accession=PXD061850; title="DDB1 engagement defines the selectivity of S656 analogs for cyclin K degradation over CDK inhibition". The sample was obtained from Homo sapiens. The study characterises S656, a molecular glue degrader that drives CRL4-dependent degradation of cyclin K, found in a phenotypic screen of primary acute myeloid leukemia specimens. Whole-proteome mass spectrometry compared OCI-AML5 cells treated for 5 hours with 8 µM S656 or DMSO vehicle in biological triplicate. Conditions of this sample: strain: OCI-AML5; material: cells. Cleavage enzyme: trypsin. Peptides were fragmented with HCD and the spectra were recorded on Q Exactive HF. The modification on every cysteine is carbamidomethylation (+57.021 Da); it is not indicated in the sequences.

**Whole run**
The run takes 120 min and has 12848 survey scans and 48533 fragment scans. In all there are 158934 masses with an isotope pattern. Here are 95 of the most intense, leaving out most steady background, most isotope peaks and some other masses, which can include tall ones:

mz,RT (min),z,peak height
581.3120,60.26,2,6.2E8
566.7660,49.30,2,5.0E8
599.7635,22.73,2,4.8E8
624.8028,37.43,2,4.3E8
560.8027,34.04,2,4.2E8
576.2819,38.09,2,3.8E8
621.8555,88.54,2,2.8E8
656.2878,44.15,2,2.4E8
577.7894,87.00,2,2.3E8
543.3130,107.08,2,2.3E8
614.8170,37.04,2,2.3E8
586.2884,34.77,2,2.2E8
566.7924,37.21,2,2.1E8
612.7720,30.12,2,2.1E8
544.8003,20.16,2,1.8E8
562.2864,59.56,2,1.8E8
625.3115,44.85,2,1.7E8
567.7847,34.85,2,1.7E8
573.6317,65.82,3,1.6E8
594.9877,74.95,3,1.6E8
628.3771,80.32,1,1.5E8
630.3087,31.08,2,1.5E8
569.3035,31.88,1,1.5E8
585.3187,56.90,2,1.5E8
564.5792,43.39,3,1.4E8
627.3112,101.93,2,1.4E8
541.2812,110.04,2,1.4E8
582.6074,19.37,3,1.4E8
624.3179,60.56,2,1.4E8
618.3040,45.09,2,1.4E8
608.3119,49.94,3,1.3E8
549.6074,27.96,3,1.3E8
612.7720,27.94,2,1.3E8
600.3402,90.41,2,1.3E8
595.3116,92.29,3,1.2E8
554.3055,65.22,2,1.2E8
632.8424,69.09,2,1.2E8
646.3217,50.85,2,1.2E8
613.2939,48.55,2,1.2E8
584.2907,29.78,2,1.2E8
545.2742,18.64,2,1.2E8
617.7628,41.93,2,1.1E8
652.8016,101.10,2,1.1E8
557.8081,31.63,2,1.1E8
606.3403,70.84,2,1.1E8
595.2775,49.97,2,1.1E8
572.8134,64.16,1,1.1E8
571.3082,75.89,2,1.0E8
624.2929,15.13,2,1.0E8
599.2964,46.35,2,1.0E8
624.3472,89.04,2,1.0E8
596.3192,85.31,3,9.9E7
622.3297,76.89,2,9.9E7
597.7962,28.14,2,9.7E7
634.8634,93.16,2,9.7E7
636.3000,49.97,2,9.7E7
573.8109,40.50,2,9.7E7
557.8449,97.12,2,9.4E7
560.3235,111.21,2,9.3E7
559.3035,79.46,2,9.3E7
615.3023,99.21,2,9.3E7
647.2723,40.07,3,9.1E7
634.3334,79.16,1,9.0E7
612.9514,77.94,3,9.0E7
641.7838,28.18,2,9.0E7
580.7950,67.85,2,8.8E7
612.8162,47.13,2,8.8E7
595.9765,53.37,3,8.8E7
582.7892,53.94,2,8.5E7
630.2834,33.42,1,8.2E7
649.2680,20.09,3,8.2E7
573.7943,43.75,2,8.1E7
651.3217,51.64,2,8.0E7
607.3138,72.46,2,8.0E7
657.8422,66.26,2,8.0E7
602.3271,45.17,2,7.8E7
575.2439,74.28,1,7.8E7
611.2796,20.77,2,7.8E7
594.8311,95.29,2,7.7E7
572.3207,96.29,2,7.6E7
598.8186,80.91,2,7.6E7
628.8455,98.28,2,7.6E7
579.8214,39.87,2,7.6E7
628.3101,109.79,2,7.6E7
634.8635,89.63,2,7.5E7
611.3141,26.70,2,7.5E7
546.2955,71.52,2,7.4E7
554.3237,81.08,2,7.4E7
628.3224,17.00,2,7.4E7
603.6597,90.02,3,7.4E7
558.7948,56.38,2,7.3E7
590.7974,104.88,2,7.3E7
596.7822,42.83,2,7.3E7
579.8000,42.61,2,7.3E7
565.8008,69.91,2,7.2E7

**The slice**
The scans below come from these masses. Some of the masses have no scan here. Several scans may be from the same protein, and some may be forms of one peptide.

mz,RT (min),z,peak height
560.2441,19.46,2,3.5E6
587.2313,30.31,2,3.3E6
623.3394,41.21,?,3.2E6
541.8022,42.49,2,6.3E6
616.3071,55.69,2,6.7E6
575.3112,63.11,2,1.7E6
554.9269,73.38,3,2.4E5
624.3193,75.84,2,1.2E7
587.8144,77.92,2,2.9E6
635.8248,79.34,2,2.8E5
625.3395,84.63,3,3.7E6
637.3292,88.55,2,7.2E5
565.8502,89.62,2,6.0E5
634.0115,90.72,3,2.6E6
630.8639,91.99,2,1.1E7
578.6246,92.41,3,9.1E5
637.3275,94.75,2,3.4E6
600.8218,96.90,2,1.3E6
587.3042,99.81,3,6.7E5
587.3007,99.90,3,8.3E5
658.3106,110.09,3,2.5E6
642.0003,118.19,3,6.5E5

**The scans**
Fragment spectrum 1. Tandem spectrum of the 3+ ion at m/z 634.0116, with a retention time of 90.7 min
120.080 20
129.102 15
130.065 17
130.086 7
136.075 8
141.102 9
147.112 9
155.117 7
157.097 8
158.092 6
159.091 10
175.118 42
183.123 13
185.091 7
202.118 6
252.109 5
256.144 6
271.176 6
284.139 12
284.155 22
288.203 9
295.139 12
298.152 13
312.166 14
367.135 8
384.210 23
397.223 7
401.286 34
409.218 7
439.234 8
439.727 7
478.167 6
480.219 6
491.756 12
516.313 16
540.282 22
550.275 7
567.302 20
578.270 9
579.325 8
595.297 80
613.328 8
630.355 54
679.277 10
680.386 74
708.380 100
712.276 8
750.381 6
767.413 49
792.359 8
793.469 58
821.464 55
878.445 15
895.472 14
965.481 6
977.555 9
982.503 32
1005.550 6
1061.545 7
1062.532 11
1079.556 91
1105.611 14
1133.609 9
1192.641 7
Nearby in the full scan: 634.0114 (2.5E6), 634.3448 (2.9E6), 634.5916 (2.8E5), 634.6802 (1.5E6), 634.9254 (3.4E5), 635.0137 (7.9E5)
Ions assigned: 175.118 is y1, 288.203 is y2, 401.286 is y3, 516.313 is y4, 630.355 is y5, 767.413 is y6, 384.210 is y6++, 895.472 is y7, 982.503 is y8, 491.756 is y8++, 1079.556 is y9, 540.282 is y9++, 1192.641 is y10, 183.123 is b1, 312.166 is b2, 409.218 is b3, 595.297 is b4, 298.152 is b4++, 708.380 is b5, 821.464 is b6, 1005.550 is b8, 1133.609 is b9, 567.302 is b9++, 158.092 is y1-NH3, 271.176 is y2-NH3, 613.328 is y5-NH3, 878.445 is y7-NH3, 439.234 is y7-H2O++, 439.727 is y7-NH3++, 965.481 is y8-NH3, 1061.545 is y9-H2O, 1062.532 is y9-NH3, 295.139 is b2-NH3, 578.270 is b4-NH3, 680.386 is a5, 793.469 is a6, 977.555 is a8, 1105.611 is a9, 157.097 is int(PS-CO), 185.091 is int(PS), 252.109 is int(HN), 256.144 is int(PW-CO), 284.139 is int(PW), 367.135 is int(HND), 397.223 is int(PWL), 480.219 is int(HNDI), 679.277 is int(PSQHND), 159.091 is immonium W
Top candidate: [Delta:H(2)C(2)]-REPWLLPSQHNDIIR (90%)

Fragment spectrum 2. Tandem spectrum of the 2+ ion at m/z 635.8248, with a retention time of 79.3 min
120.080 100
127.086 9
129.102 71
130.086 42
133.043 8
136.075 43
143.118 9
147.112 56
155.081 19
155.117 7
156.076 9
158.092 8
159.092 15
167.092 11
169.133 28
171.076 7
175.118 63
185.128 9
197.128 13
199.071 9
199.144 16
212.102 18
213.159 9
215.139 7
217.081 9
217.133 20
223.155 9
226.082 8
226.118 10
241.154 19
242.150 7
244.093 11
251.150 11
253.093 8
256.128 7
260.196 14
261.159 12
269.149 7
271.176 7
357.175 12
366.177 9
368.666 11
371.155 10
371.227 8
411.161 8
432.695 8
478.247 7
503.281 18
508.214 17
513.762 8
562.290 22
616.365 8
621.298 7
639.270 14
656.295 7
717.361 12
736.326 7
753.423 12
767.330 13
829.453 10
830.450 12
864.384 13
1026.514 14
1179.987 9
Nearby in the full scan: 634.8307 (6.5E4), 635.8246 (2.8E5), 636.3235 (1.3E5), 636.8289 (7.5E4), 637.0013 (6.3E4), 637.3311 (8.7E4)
Ions assigned: 147.112 is y1, 260.196 is y2, 503.281 is y4, 616.365 is y5, 753.423 is y6, 1026.514 is y9, 513.762 is y9++, 562.290 is y10++, 129.102 is y1-H2O, 130.086 is y1-NH3, 371.227 is y3-NH3, 217.133 is a2, 256.128 is int(PGT), 357.175 is int(IDQ), 366.177 is int(DHI), 371.155 is int(PGTD), 411.161 is int(GTDH), 508.214 is int(PGTDH), 621.298 is int(PGTDHI), 120.080 is immonium F
Top candidate: FPGTDHIDQLK (99%)

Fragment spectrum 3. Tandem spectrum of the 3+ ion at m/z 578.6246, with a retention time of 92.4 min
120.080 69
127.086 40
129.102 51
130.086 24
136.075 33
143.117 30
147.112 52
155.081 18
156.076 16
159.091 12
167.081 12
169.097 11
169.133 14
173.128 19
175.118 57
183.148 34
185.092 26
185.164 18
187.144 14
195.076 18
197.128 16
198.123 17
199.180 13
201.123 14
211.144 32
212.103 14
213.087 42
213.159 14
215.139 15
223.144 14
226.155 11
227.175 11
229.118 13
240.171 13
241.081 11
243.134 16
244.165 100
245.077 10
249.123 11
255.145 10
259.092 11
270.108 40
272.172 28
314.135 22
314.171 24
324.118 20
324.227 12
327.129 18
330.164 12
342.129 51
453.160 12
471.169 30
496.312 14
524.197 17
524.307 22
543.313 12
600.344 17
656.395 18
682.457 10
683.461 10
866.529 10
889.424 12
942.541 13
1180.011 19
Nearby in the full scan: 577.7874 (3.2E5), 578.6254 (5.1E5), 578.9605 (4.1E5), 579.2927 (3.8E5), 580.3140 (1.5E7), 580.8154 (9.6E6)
Ions assigned: 147.112 is y1, 244.165 is y2, 543.313 is y5, 656.395 is y6, 866.529 is y8, 213.087 is b2, 342.129 is b3, 471.169 is b4, 129.102 is y1-H2O, 130.086 is y1-NH3, 226.155 is y2-H2O, 195.076 is b2-H2O, 324.118 is b3-H2O, 453.160 is b4-H2O, 524.197 is b5-H2O, 185.092 is a2, 314.135 is a3, 212.103 is int(GPG), 270.108 is int(PGD), 314.171 is int(LEA), 324.227 is int(PLL), 327.129 is int(GPGD), 524.307 is int(PLLEA)
Top candidate: [Delta:H(2)C(2)]-EGEEAGPGDPLLEAVPK (85%); else something unlisted (15%)

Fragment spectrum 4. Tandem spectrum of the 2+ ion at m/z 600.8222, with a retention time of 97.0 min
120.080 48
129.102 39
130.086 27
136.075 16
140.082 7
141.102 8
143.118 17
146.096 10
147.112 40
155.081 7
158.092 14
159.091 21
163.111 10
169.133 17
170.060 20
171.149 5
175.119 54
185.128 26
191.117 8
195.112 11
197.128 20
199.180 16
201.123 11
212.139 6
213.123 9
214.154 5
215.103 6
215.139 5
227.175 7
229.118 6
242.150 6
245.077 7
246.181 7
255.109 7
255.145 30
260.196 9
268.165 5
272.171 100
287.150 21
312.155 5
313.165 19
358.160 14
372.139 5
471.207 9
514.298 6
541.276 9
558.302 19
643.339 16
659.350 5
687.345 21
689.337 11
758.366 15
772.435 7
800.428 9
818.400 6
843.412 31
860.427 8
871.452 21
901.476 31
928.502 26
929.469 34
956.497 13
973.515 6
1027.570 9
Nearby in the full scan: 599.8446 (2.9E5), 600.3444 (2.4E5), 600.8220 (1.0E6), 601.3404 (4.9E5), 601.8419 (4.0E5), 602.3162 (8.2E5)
Ions assigned: 175.119 is y1, 272.171 is y2, 514.298 is y4, 643.339 is y5, 758.366 is y6, 871.452 is y7, 558.302 is b4, 687.345 is b5, 800.428 is b6, 929.469 is b7, 158.092 is y1-NH3, 255.145 is y2-NH3, 313.165 is b2-NH3, 541.276 is b4-NH3, 146.096 is a1, 659.350 is a5, 772.435 is a6, 901.476 is a7, 201.123 is int(ID-CO), 229.118 is int(ID), 245.077 is int(DE), 358.160 is int(IDE), 120.080 is immonium F
Top candidate: [Delta:H(2)C(2)]-FRIDELEPR (85%); else something unlisted (15%)

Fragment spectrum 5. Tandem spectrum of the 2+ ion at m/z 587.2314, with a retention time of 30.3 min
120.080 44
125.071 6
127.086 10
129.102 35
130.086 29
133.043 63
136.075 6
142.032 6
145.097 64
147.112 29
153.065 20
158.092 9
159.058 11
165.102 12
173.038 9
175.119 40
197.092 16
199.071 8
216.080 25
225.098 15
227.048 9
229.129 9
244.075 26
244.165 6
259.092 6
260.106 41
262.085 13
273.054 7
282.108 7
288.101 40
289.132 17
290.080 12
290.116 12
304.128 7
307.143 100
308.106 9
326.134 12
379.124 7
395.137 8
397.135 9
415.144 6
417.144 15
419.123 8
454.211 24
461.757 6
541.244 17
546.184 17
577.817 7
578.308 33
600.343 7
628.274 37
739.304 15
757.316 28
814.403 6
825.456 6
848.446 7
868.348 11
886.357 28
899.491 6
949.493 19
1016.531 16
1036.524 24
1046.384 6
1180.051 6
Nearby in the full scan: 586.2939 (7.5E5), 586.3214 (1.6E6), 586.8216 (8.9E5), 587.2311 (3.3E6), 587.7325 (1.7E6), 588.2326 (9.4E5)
Ions assigned: 147.112 is y1, 307.143 is y2, 454.211 is y3, 541.244 is y4, 628.274 is y5, 757.316 is y6, 886.357 is y7, 1046.384 is y8, 288.101 is b2, 417.144 is b3, 546.184 is b4, 129.102 is y1-H2O, 130.086 is y1-NH3, 289.132 is y2-H2O, 290.116 is y2-NH3, 739.304 is y6-H2O, 868.348 is y7-H2O, 260.106 is a2, 259.092 is int(EE), 262.085 is int(CE-CO), 290.080 is int(CE), 308.106 is int(FC), 395.137 is int(SFC), 419.123 is int(CEE), 120.080 is immonium F, 133.043 is immonium C(cam)
Top candidate: [Delta:H(2)C(2)]-TCEESSFCK (90%)

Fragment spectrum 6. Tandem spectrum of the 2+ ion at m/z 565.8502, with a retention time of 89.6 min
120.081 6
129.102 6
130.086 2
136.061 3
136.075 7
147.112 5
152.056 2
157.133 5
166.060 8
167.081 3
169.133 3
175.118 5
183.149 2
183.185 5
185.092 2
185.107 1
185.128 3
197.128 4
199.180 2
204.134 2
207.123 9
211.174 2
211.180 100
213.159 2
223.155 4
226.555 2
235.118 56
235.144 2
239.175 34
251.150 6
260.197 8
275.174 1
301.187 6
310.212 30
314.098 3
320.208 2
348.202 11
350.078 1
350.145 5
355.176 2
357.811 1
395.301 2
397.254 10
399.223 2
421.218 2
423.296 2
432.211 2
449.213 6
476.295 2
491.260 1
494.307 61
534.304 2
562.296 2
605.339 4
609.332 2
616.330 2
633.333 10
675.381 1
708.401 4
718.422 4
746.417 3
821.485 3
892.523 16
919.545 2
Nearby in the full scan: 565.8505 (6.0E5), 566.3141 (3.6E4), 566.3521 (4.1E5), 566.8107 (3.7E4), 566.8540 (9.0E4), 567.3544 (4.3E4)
Ions assigned: 147.112 is y1, 260.197 is y2, 397.254 is y3, 494.307 is y4, 609.332 is y5, 708.401 is y6, 821.485 is y7, 892.523 is y8, 239.175 is b2, 310.212 is b3, 423.296 is b4, 129.102 is y1-H2O, 130.086 is y1-NH3, 476.295 is y4-H2O, 211.180 is a2, 395.301 is a4, 157.133 is int(AI-CO), 185.128 is int(AI), 207.123 is int(PH-CO), 213.159 is int(IV), 223.155 is int(HI-CO), 235.118 is int(PH), 251.150 is int(HI), 348.202 is int(PHI), 350.145 is int(DPH), 399.223 is int(AIVD), 449.213 is int(VDPH)
Top candidate: [Delta:H(2)C(2)]-LVAIVDPHIK (85%); else something unlisted (15%)

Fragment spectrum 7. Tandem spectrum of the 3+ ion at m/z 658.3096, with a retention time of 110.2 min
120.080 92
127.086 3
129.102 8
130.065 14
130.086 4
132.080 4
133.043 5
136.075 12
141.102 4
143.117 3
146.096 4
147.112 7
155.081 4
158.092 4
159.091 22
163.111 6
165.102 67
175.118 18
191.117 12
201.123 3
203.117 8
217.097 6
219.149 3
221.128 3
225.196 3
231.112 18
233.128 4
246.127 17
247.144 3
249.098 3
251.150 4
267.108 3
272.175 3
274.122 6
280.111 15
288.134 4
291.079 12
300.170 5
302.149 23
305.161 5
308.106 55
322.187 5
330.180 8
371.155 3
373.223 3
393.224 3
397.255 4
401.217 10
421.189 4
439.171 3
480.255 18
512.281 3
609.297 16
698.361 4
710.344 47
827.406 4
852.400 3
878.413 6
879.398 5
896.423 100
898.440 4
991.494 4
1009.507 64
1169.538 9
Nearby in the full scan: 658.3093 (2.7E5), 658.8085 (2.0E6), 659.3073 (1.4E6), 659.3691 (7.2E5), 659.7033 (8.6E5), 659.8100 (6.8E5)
Ions assigned: 147.112 is y1, 397.255 is y3, 512.281 is y4, 698.361 is y5, 827.406 is y6, 898.440 is y7, 231.112 is b2, 302.149 is b3, 401.217 is b4, 129.102 is y1-H2O, 130.086 is y1-NH3, 146.096 is a1, 203.117 is a2, 373.223 is a4, 439.171 is int(WDH), 120.080 is immonium F, 159.091 is immonium W
Top candidate: [Delta:H(2)C(2)]-FGAVWTGDNTAEWDHLK (75%); else something unlisted (25%)

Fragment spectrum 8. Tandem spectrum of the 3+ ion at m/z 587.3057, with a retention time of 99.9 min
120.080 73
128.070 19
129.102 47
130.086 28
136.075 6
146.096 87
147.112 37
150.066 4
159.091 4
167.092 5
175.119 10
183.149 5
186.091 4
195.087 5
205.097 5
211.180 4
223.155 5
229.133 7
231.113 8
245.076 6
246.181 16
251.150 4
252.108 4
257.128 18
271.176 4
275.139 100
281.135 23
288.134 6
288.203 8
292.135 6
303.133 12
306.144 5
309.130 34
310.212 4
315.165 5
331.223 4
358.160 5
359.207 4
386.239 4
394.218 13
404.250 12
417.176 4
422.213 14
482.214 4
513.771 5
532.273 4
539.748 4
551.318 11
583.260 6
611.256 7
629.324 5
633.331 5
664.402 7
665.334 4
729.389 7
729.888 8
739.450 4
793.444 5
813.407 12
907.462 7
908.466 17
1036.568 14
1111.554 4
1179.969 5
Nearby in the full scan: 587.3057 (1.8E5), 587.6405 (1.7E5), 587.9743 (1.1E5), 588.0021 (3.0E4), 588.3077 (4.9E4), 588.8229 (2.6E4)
Ions assigned: 147.112 is y1, 246.181 is y2, 404.250 is y4, 551.318 is y5, 664.402 is y6, 793.444 is y7, 908.466 is y8, 1036.568 is y9, 729.389 is y14++, 303.133 is b2, 417.176 is b4, 611.256 is b6, 129.102 is y1-H2O, 130.086 is y1-NH3, 386.239 is y4-H2O, 539.748 is b10-H2O++, 128.070 is a1, 275.139 is a2, 583.260 is a6, 167.092 is int(GH-CO), 195.087 is int(GH), 205.097 is int(FG), 223.155 is int(HI-CO), 245.076 is int(DE), 251.150 is int(HI), 252.108 is int(GGH), 288.134 is int(FGT-H2O), 306.144 is int(FGT), 309.130 is int(GGGH), 358.160 is int(DEL), 120.080 is immonium F, 729.888 is y14++ 13C
Top candidate: [Delta:H(2)C(2)]-EFGGGHIKDELFGTVK (90%)

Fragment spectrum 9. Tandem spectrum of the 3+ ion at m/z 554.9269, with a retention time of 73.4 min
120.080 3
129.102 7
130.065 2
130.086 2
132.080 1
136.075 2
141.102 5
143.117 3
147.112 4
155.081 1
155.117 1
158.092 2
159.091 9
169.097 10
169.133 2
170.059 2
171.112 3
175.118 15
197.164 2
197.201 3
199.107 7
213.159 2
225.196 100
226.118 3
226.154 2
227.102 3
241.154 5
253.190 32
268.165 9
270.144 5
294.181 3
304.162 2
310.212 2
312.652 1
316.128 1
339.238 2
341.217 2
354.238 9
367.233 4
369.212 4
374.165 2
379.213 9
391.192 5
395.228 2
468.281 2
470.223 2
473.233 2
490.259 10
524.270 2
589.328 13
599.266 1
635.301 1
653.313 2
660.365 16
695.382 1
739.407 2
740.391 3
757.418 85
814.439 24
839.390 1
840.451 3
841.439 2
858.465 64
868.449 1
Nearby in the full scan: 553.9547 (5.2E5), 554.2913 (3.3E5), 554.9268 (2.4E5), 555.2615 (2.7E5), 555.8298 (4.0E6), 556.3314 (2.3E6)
Ions assigned: 147.112 is y1, 294.181 is y2, 395.228 is y3, 524.270 is y4, 653.313 is y5, 839.390 is y6, 227.102 is b2, 470.223 is b4, 599.266 is b5, 129.102 is y1-H2O, 130.086 is y1-NH3, 635.301 is y5-H2O, 169.097 is b3-H2O++, 199.107 is a2, 120.080 is immonium F, 159.091 is immonium W
Top candidate: [Delta:H(2)C(2)]-AEKDEPGAWEETFK (40%); else something unlisted (60%)

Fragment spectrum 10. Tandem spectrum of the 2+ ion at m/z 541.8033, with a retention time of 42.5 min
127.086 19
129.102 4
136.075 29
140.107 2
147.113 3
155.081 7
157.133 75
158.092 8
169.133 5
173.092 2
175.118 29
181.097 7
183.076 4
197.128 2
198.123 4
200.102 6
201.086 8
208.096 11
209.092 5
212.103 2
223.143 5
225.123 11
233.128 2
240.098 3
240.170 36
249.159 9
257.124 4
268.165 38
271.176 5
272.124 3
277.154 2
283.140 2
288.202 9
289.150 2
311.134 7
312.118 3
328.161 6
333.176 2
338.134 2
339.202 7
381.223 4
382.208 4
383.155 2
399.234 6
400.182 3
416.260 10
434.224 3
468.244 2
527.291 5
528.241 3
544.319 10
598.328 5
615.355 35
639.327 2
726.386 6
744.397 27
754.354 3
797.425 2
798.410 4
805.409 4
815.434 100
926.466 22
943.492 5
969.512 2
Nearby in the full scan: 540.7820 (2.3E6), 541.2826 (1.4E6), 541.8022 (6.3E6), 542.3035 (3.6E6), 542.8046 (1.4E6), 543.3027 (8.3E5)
Ions assigned: 175.118 is y1, 288.202 is y2, 416.260 is y3, 544.319 is y4, 615.355 is y5, 744.397 is y6, 815.434 is y7, 943.492 is y8, 140.107 is b1, 268.165 is b2, 339.202 is b3, 468.244 is b4, 158.092 is y1-NH3, 271.176 is y2-NH3, 399.234 is y3-NH3, 527.291 is y4-NH3, 598.328 is y5-NH3, 726.386 is y6-H2O, 797.425 is y7-H2O, 798.410 is y7-NH3, 926.466 is y8-NH3, 240.170 is a2, 173.092 is int(AE-CO), 183.076 is int(AE-H2O), 200.102 is int(QA), 201.086 is int(AE), 257.124 is int(QQ), 272.124 is int(AEA), 328.161 is int(AQQ), 400.182 is int(QAEA)
Top candidate: [Delta:H(2)C(2)]-LQAEAQQLR (85%); else something unlisted (15%)

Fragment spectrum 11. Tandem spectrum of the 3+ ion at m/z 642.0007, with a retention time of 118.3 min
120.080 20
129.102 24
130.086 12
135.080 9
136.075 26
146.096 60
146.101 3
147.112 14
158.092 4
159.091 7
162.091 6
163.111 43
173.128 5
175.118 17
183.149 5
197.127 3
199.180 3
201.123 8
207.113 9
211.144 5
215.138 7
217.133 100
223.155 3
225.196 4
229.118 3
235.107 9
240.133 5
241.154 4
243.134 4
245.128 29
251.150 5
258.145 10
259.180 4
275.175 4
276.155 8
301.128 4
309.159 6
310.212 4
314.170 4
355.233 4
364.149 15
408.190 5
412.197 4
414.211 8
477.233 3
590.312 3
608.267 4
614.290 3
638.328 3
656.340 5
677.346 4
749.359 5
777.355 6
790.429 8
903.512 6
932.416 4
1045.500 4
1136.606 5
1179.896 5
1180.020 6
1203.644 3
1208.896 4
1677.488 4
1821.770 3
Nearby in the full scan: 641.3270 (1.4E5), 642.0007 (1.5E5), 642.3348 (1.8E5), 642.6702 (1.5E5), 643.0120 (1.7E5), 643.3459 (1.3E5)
Ions assigned: 147.112 is y1, 276.155 is y2, 590.312 is y5, 677.346 is y6, 790.429 is y7, 903.512 is y8, 1203.644 is y10, 245.128 is b2, 408.190 is b3, 608.267 is b5, 129.102 is y1-H2O, 130.086 is y1-NH3, 258.145 is y2-H2O, 217.133 is a2, 173.128 is int(IS-CO), 201.123 is int(IS), 207.113 is int(YA-CO), 215.138 is int(EL-CO), 223.155 is int(HI-CO), 235.107 is int(YA), 243.134 is int(EL), 251.150 is int(HI), 301.128 is int(YH), 314.170 is int(AEL), 364.149 is int(YAE), 414.211 is int(LYH), 477.233 is int(YAEL), 120.080 is immonium F, 136.075 is immonium Y
Top candidate: [Delta:H(2)C(2)]-AFYAELYHIISSNLEK (90%)

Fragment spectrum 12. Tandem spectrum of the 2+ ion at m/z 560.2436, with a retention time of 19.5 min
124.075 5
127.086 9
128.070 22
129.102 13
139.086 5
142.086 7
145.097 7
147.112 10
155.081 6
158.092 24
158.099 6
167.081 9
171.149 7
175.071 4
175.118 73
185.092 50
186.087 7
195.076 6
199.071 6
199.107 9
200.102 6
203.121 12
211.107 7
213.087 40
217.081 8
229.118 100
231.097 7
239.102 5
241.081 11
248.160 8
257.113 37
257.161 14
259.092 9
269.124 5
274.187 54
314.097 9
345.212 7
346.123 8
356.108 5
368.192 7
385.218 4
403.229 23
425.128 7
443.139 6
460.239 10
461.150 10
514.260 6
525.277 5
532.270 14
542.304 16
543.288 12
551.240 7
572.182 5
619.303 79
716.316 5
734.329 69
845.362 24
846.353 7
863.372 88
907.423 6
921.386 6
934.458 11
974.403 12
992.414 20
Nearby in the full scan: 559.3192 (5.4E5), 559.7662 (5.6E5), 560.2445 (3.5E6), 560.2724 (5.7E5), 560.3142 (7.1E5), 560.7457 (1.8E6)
Ions assigned: 175.118 is y1, 274.187 is y2, 403.229 is y3, 532.270 is y4, 619.303 is y5, 734.329 is y6, 863.372 is y7, 992.414 is y8, 128.070 is b1, 257.113 is b2, 158.092 is y1-NH3, 257.161 is y2-NH3, 385.218 is y3-H2O, 514.260 is y4-H2O, 716.316 is y6-H2O, 845.362 is y7-H2O, 846.353 is y7-NH3, 974.403 is y8-H2O, 239.102 is b2-H2O, 229.118 is a2, 551.240 is precursor-H2O++, 199.071 is int(SE-H2O), 217.081 is int(SE), 231.097 is int(EE-CO), 241.081 is int(EE-H2O), 259.092 is int(EE), 346.123 is int(SEE), 461.150 is int(EEDS)
Top candidate: [Delta:H(2)C(2)]-TEEDSEEVR (85%); else something unlisted (15%)

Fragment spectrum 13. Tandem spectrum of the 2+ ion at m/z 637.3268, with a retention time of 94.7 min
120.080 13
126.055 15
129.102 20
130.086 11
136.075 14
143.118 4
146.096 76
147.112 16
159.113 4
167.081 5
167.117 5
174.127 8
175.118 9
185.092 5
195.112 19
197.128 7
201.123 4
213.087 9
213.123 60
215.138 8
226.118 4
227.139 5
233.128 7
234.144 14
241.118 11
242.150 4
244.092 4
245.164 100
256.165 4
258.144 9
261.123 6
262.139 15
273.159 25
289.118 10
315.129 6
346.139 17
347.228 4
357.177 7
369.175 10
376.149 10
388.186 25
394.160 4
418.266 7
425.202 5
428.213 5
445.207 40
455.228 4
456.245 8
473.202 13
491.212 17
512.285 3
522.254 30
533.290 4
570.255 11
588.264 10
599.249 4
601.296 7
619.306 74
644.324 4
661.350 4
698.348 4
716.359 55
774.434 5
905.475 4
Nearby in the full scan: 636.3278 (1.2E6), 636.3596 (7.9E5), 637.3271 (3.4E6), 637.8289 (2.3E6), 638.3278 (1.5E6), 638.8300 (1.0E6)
Ions assigned: 147.112 is y1, 234.144 is y2, 347.228 is y3, 418.266 is y4, 533.290 is y5, 661.350 is y6, 774.434 is y7, 905.475 is y8, 241.118 is b2, 369.175 is b3, 129.102 is y1-H2O, 130.086 is y1-NH3, 258.144 is y5-H2O++, 644.324 is y6-NH3, 213.123 is a2
Top candidate: [Delta:H(2)C(2)]-DVQMLQDAISK (65%); else something unlisted (35%)

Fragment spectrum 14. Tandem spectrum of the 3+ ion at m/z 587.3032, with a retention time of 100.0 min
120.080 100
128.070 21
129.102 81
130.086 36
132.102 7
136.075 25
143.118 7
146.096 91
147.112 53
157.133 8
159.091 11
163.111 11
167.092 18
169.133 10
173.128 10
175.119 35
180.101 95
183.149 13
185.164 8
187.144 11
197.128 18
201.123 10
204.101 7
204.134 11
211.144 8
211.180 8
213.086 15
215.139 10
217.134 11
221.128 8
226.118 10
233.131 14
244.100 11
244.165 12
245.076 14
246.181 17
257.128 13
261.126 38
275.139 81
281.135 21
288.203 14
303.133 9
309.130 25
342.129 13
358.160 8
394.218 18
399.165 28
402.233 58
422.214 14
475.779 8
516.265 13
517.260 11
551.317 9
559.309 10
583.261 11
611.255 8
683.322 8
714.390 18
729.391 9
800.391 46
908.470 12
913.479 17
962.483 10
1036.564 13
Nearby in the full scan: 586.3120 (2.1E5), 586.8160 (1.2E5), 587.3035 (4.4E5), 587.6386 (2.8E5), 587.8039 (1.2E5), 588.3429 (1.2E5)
Ions assigned: 147.112 is y1, 246.181 is y2, 551.317 is y5, 908.470 is y8, 1036.564 is y9, 729.391 is y14++, 303.133 is b2, 611.255 is b6, 129.102 is y1-H2O, 130.086 is y1-NH3, 399.165 is b4-H2O, 128.070 is a1, 275.139 is a2, 583.261 is a6, 309.130 is int(GGGH), 358.160 is int(DEL), 120.080 is immonium F
Top candidate: [Delta:H(2)C(2)]-EFGGGHIKDELFGTVK (35%); else something unlisted (65%)

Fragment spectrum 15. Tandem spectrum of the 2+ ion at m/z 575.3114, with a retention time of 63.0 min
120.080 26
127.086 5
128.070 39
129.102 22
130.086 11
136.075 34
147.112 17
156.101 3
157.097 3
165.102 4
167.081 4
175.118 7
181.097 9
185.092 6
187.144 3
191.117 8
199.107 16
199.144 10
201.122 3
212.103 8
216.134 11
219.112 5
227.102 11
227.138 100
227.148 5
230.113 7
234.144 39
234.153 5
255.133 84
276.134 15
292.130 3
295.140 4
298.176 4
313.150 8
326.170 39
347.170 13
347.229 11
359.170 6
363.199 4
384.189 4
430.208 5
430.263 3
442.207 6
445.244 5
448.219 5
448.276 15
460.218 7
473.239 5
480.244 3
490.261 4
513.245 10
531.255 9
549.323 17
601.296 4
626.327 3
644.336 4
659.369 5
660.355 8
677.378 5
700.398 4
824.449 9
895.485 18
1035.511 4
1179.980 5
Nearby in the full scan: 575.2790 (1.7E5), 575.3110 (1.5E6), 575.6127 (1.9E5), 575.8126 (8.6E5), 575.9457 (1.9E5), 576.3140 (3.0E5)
Ions assigned: 147.112 is y1, 234.144 is y2, 347.229 is y3, 448.276 is y4, 549.323 is y5, 677.378 is y6, 824.449 is y7, 895.485 is y8, 255.133 is b2, 326.170 is b3, 473.239 is b4, 601.296 is b5, 129.102 is y1-H2O, 130.086 is y1-NH3, 216.134 is y2-H2O, 430.263 is y4-H2O, 659.369 is y6-H2O, 660.355 is y6-NH3, 227.138 is a2, 298.176 is a3, 445.244 is a4, 191.117 is int(AF-CO), 201.122 is int(IS), 212.103 is int(QT-H2O), 219.112 is int(AF), 230.113 is int(QT), 276.134 is int(FQ), 347.170 is int(AFQ), 448.219 is int(AFQT), 120.080 is immonium F
Top candidate: [Delta:H(2)C(2)]-VEAFQTTISK (90%)

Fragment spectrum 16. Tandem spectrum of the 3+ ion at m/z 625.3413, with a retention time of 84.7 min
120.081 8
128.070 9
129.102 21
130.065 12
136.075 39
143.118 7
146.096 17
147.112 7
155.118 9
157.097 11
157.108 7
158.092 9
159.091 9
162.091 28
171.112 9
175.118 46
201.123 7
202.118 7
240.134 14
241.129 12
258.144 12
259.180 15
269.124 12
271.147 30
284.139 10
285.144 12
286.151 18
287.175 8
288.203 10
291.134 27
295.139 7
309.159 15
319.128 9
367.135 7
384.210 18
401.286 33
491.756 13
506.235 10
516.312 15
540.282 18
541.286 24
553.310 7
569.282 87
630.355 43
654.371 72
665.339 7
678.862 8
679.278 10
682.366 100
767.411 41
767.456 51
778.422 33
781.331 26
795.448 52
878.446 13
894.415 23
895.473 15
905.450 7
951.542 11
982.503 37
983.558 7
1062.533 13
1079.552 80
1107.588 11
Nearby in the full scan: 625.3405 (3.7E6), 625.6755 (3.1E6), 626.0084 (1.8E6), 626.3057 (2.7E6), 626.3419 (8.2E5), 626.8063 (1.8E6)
Compared with scan 1, this peptide measures about 26.01 Da lighter. Recurring here: scan 1's y5, y6, y6++, y7, y8, y8++, y9 and y9++. Moved by the same mass, divided by the ion's charge: scan 1's b2 to 286.151, b4 to 569.282, b4++ to 285.144, b5 to 682.366, b6 to 795.448.
Ions assigned: 175.118 is y1, 288.203 is y2, 401.286 is y3, 516.312 is y4, 630.355 is y5, 767.411 is y6, 384.210 is y6++, 895.473 is y7, 982.503 is y8, 491.756 is y8++, 1079.552 is y9, 540.282 is y9++, 286.151 is b2, 569.282 is b4, 285.144 is b4++, 682.366 is b5, 795.448 is b6, 1107.588 is b9, 157.108 is y1-H2O, 158.092 is y1-NH3, 878.446 is y7-NH3, 1062.533 is y9-NH3, 269.124 is b2-NH3, 665.339 is b5-NH3, 778.422 is b6-NH3, 541.286 is a4, 654.371 is a5, 767.456 is a6, 284.139 is int(PW), 367.135 is int(HND), 679.278 is int(PSQHND), 159.091 is immonium W
Top candidate: REPWLLPSQHNDIIR (99%)

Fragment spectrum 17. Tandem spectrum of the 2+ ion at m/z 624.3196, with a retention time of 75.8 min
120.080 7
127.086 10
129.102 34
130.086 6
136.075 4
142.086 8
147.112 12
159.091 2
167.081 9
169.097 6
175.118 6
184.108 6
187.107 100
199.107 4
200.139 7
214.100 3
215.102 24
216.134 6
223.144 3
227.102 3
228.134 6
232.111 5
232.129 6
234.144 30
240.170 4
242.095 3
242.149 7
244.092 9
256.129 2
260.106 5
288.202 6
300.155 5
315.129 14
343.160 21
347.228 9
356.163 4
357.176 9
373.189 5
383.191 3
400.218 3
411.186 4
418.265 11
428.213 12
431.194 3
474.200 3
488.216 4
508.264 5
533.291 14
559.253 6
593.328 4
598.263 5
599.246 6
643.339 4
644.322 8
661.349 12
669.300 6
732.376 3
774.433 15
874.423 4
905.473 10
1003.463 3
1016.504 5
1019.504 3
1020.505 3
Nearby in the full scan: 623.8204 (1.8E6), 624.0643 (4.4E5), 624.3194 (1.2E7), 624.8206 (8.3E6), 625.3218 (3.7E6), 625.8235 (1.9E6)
Ions assigned: 147.112 is y1, 234.144 is y2, 347.228 is y3, 418.265 is y4, 533.291 is y5, 661.349 is y6, 774.433 is y7, 905.473 is y8, 215.102 is b2, 343.160 is b3, 474.200 is b4, 129.102 is y1-H2O, 130.086 is y1-NH3, 216.134 is y2-H2O, 643.339 is y6-H2O, 644.322 is y6-NH3, 1016.504 is y9-NH3, 508.264 is y9-H2O++, 187.107 is a2, 200.139 is int(VQ-CO), 228.134 is int(VQ), 232.111 is int(QM-CO), 242.149 is int(LQ), 244.092 is int(QD), 260.106 is int(QM), 300.155 is int(DAI), 315.129 is int(QDA), 357.176 is int(LQD), 373.189 is int(QML), 428.213 is int(LQDA), 488.216 is int(MLQD)
Top candidate: DVQMLQDAISK (99%)

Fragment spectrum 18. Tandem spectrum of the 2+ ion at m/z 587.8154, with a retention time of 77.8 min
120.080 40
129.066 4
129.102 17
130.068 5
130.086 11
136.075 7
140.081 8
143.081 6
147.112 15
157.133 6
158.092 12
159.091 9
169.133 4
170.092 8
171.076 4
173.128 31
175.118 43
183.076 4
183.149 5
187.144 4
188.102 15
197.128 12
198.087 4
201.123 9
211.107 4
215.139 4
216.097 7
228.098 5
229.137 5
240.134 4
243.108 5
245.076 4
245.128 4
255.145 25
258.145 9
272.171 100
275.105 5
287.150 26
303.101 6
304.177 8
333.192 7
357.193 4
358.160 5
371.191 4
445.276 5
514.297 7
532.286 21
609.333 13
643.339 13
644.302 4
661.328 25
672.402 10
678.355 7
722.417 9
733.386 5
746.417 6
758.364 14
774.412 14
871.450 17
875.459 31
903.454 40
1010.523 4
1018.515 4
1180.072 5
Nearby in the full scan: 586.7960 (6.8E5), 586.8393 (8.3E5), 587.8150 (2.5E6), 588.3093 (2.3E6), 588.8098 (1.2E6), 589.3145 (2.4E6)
Relative to scan 4, this peptide measures about 26.01 Da lighter. Shared peaks include that scan's y1, y2, y4, y5, y6 and y7. Shifted by that mass: scan 4's b4 to 532.286, b5 to 661.328, b6 to 774.412, b7 to 903.454.
Ions assigned: 175.118 is y1, 272.171 is y2, 514.297 is y4, 643.339 is y5, 758.364 is y6, 871.450 is y7, 304.177 is b2, 532.286 is b4, 661.328 is b5, 774.412 is b6, 903.454 is b7, 158.092 is y1-NH3, 255.145 is y2-NH3, 1010.523 is y8-NH3, 287.150 is b2-NH3, 644.302 is b5-NH3, 746.417 is a6, 875.459 is a7, 245.076 is int(DE), 358.160 is int(IDE), 120.080 is immonium F
Top candidate: FRIDELEPR (99%)

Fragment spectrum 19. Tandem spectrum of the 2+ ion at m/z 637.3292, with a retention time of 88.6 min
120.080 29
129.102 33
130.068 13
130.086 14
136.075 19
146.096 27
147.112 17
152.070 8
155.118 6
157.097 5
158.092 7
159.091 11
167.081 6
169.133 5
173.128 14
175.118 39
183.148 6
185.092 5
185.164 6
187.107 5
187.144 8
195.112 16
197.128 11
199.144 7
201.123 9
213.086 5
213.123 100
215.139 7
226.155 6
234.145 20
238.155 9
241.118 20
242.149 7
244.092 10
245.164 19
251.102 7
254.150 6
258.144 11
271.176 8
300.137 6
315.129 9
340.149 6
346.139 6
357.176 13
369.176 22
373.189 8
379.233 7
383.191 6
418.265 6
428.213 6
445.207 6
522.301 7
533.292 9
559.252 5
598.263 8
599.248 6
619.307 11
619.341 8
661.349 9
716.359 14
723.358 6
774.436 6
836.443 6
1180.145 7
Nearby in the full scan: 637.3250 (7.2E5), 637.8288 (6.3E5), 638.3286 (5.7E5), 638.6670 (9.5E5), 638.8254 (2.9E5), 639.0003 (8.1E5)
Compared with scan 17, this peptide measures about 26.02 Da heavier. The peaks in common include scan 17's y1, y2, y4, y5, y6 and y7. Shifted by that mass: scan 17's b2 to 241.118, b3 to 369.176.
Ions assigned: 147.112 is y1, 234.145 is y2, 418.265 is y4, 533.292 is y5, 661.349 is y6, 774.436 is y7, 241.118 is b2, 369.176 is b3, 129.102 is y1-H2O, 130.086 is y1-NH3, 258.144 is y5-H2O++, 213.123 is a2, 315.129 is int(QDA), 357.176 is int(LQD), 373.189 is int(QML), 428.213 is int(LQDA)
Top candidate: [Delta:H(2)C(2)]-DVQMLQDAISK (85%); else something unlisted (15%)

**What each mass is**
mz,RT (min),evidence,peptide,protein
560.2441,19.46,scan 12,[Delta:H(2)C(2)]-TEEDSEEVR,CDC37
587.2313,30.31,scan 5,[Delta:H(2)C(2)]-TCEESSFCK,GANAB
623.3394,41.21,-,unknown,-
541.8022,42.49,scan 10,[Delta:H(2)C(2)]-LQAEAQQLR,CDC37
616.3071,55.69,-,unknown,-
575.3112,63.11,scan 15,[Delta:H(2)C(2)]-VEAFQTTISK,PSME2
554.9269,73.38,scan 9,[Delta:H(2)C(2)]-AEKDEPGAWEETFK (only a guess),"GANAB, if the peptide is right"
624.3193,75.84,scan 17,DVQMLQDAISK,CDC37
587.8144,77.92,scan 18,FRIDELEPR,GANAB
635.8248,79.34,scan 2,FPGTDHIDQLK,MAPK14
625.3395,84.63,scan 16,REPWLLPSQHNDIIR,GANAB
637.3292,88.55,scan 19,[Delta:H(2)C(2)]-DVQMLQDAISK,CDC37
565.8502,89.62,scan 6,[Delta:H(2)C(2)]-LVAIVDPHIK,GANAB
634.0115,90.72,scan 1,[Delta:H(2)C(2)]-REPWLLPSQHNDIIR,GANAB
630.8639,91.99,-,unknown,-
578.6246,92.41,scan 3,[Delta:H(2)C(2)]-EGEEAGPGDPLLEAVPK,CDC37
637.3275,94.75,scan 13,[Delta:H(2)C(2)]-DVQMLQDAISK (uncertain),"CDC37, if the peptide is right"
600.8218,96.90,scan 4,[Delta:H(2)C(2)]-FRIDELEPR,GANAB
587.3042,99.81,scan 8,[Delta:H(2)C(2)]-EFGGGHIKDELFGTVK,TWF2
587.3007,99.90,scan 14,[Delta:H(2)C(2)]-EFGGGHIKDELFGTVK (only a guess),"TWF2, if the peptide is right"
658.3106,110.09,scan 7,[Delta:H(2)C(2)]-FGAVWTGDNTAEWDHLK (uncertain),"GANAB, if the peptide is right"
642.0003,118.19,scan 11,[Delta:H(2)C(2)]-AFYAELYHIISSNLEK,PSME2

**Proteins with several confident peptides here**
- Scans 1, 4, 5, 6, 16 and 18: 4 peptides of Neutral alpha-glucosidase AB (GANAB, Q14697). These scans cover residues 40-48, 101-109, 463-472 and 684-698 of its 944 residues. Scans 7 and 9 may belong here too.
- Scans 3, 10, 12, 17 and 19: 4 peptides of Hsp90 co-chaperone Cdc37 (CDC37, Q16543). These scans cover residues 84-92, 136-144, 313-323 and 353-369 of its 378 residues. Scan 13 may belong here too.
- Scans 11 and 15: 2 peptides of Proteasome activator complex subunit 2 (PSME2, Q9UL46). These scans cover residues 157-166 and 211-226 of its 239 residues.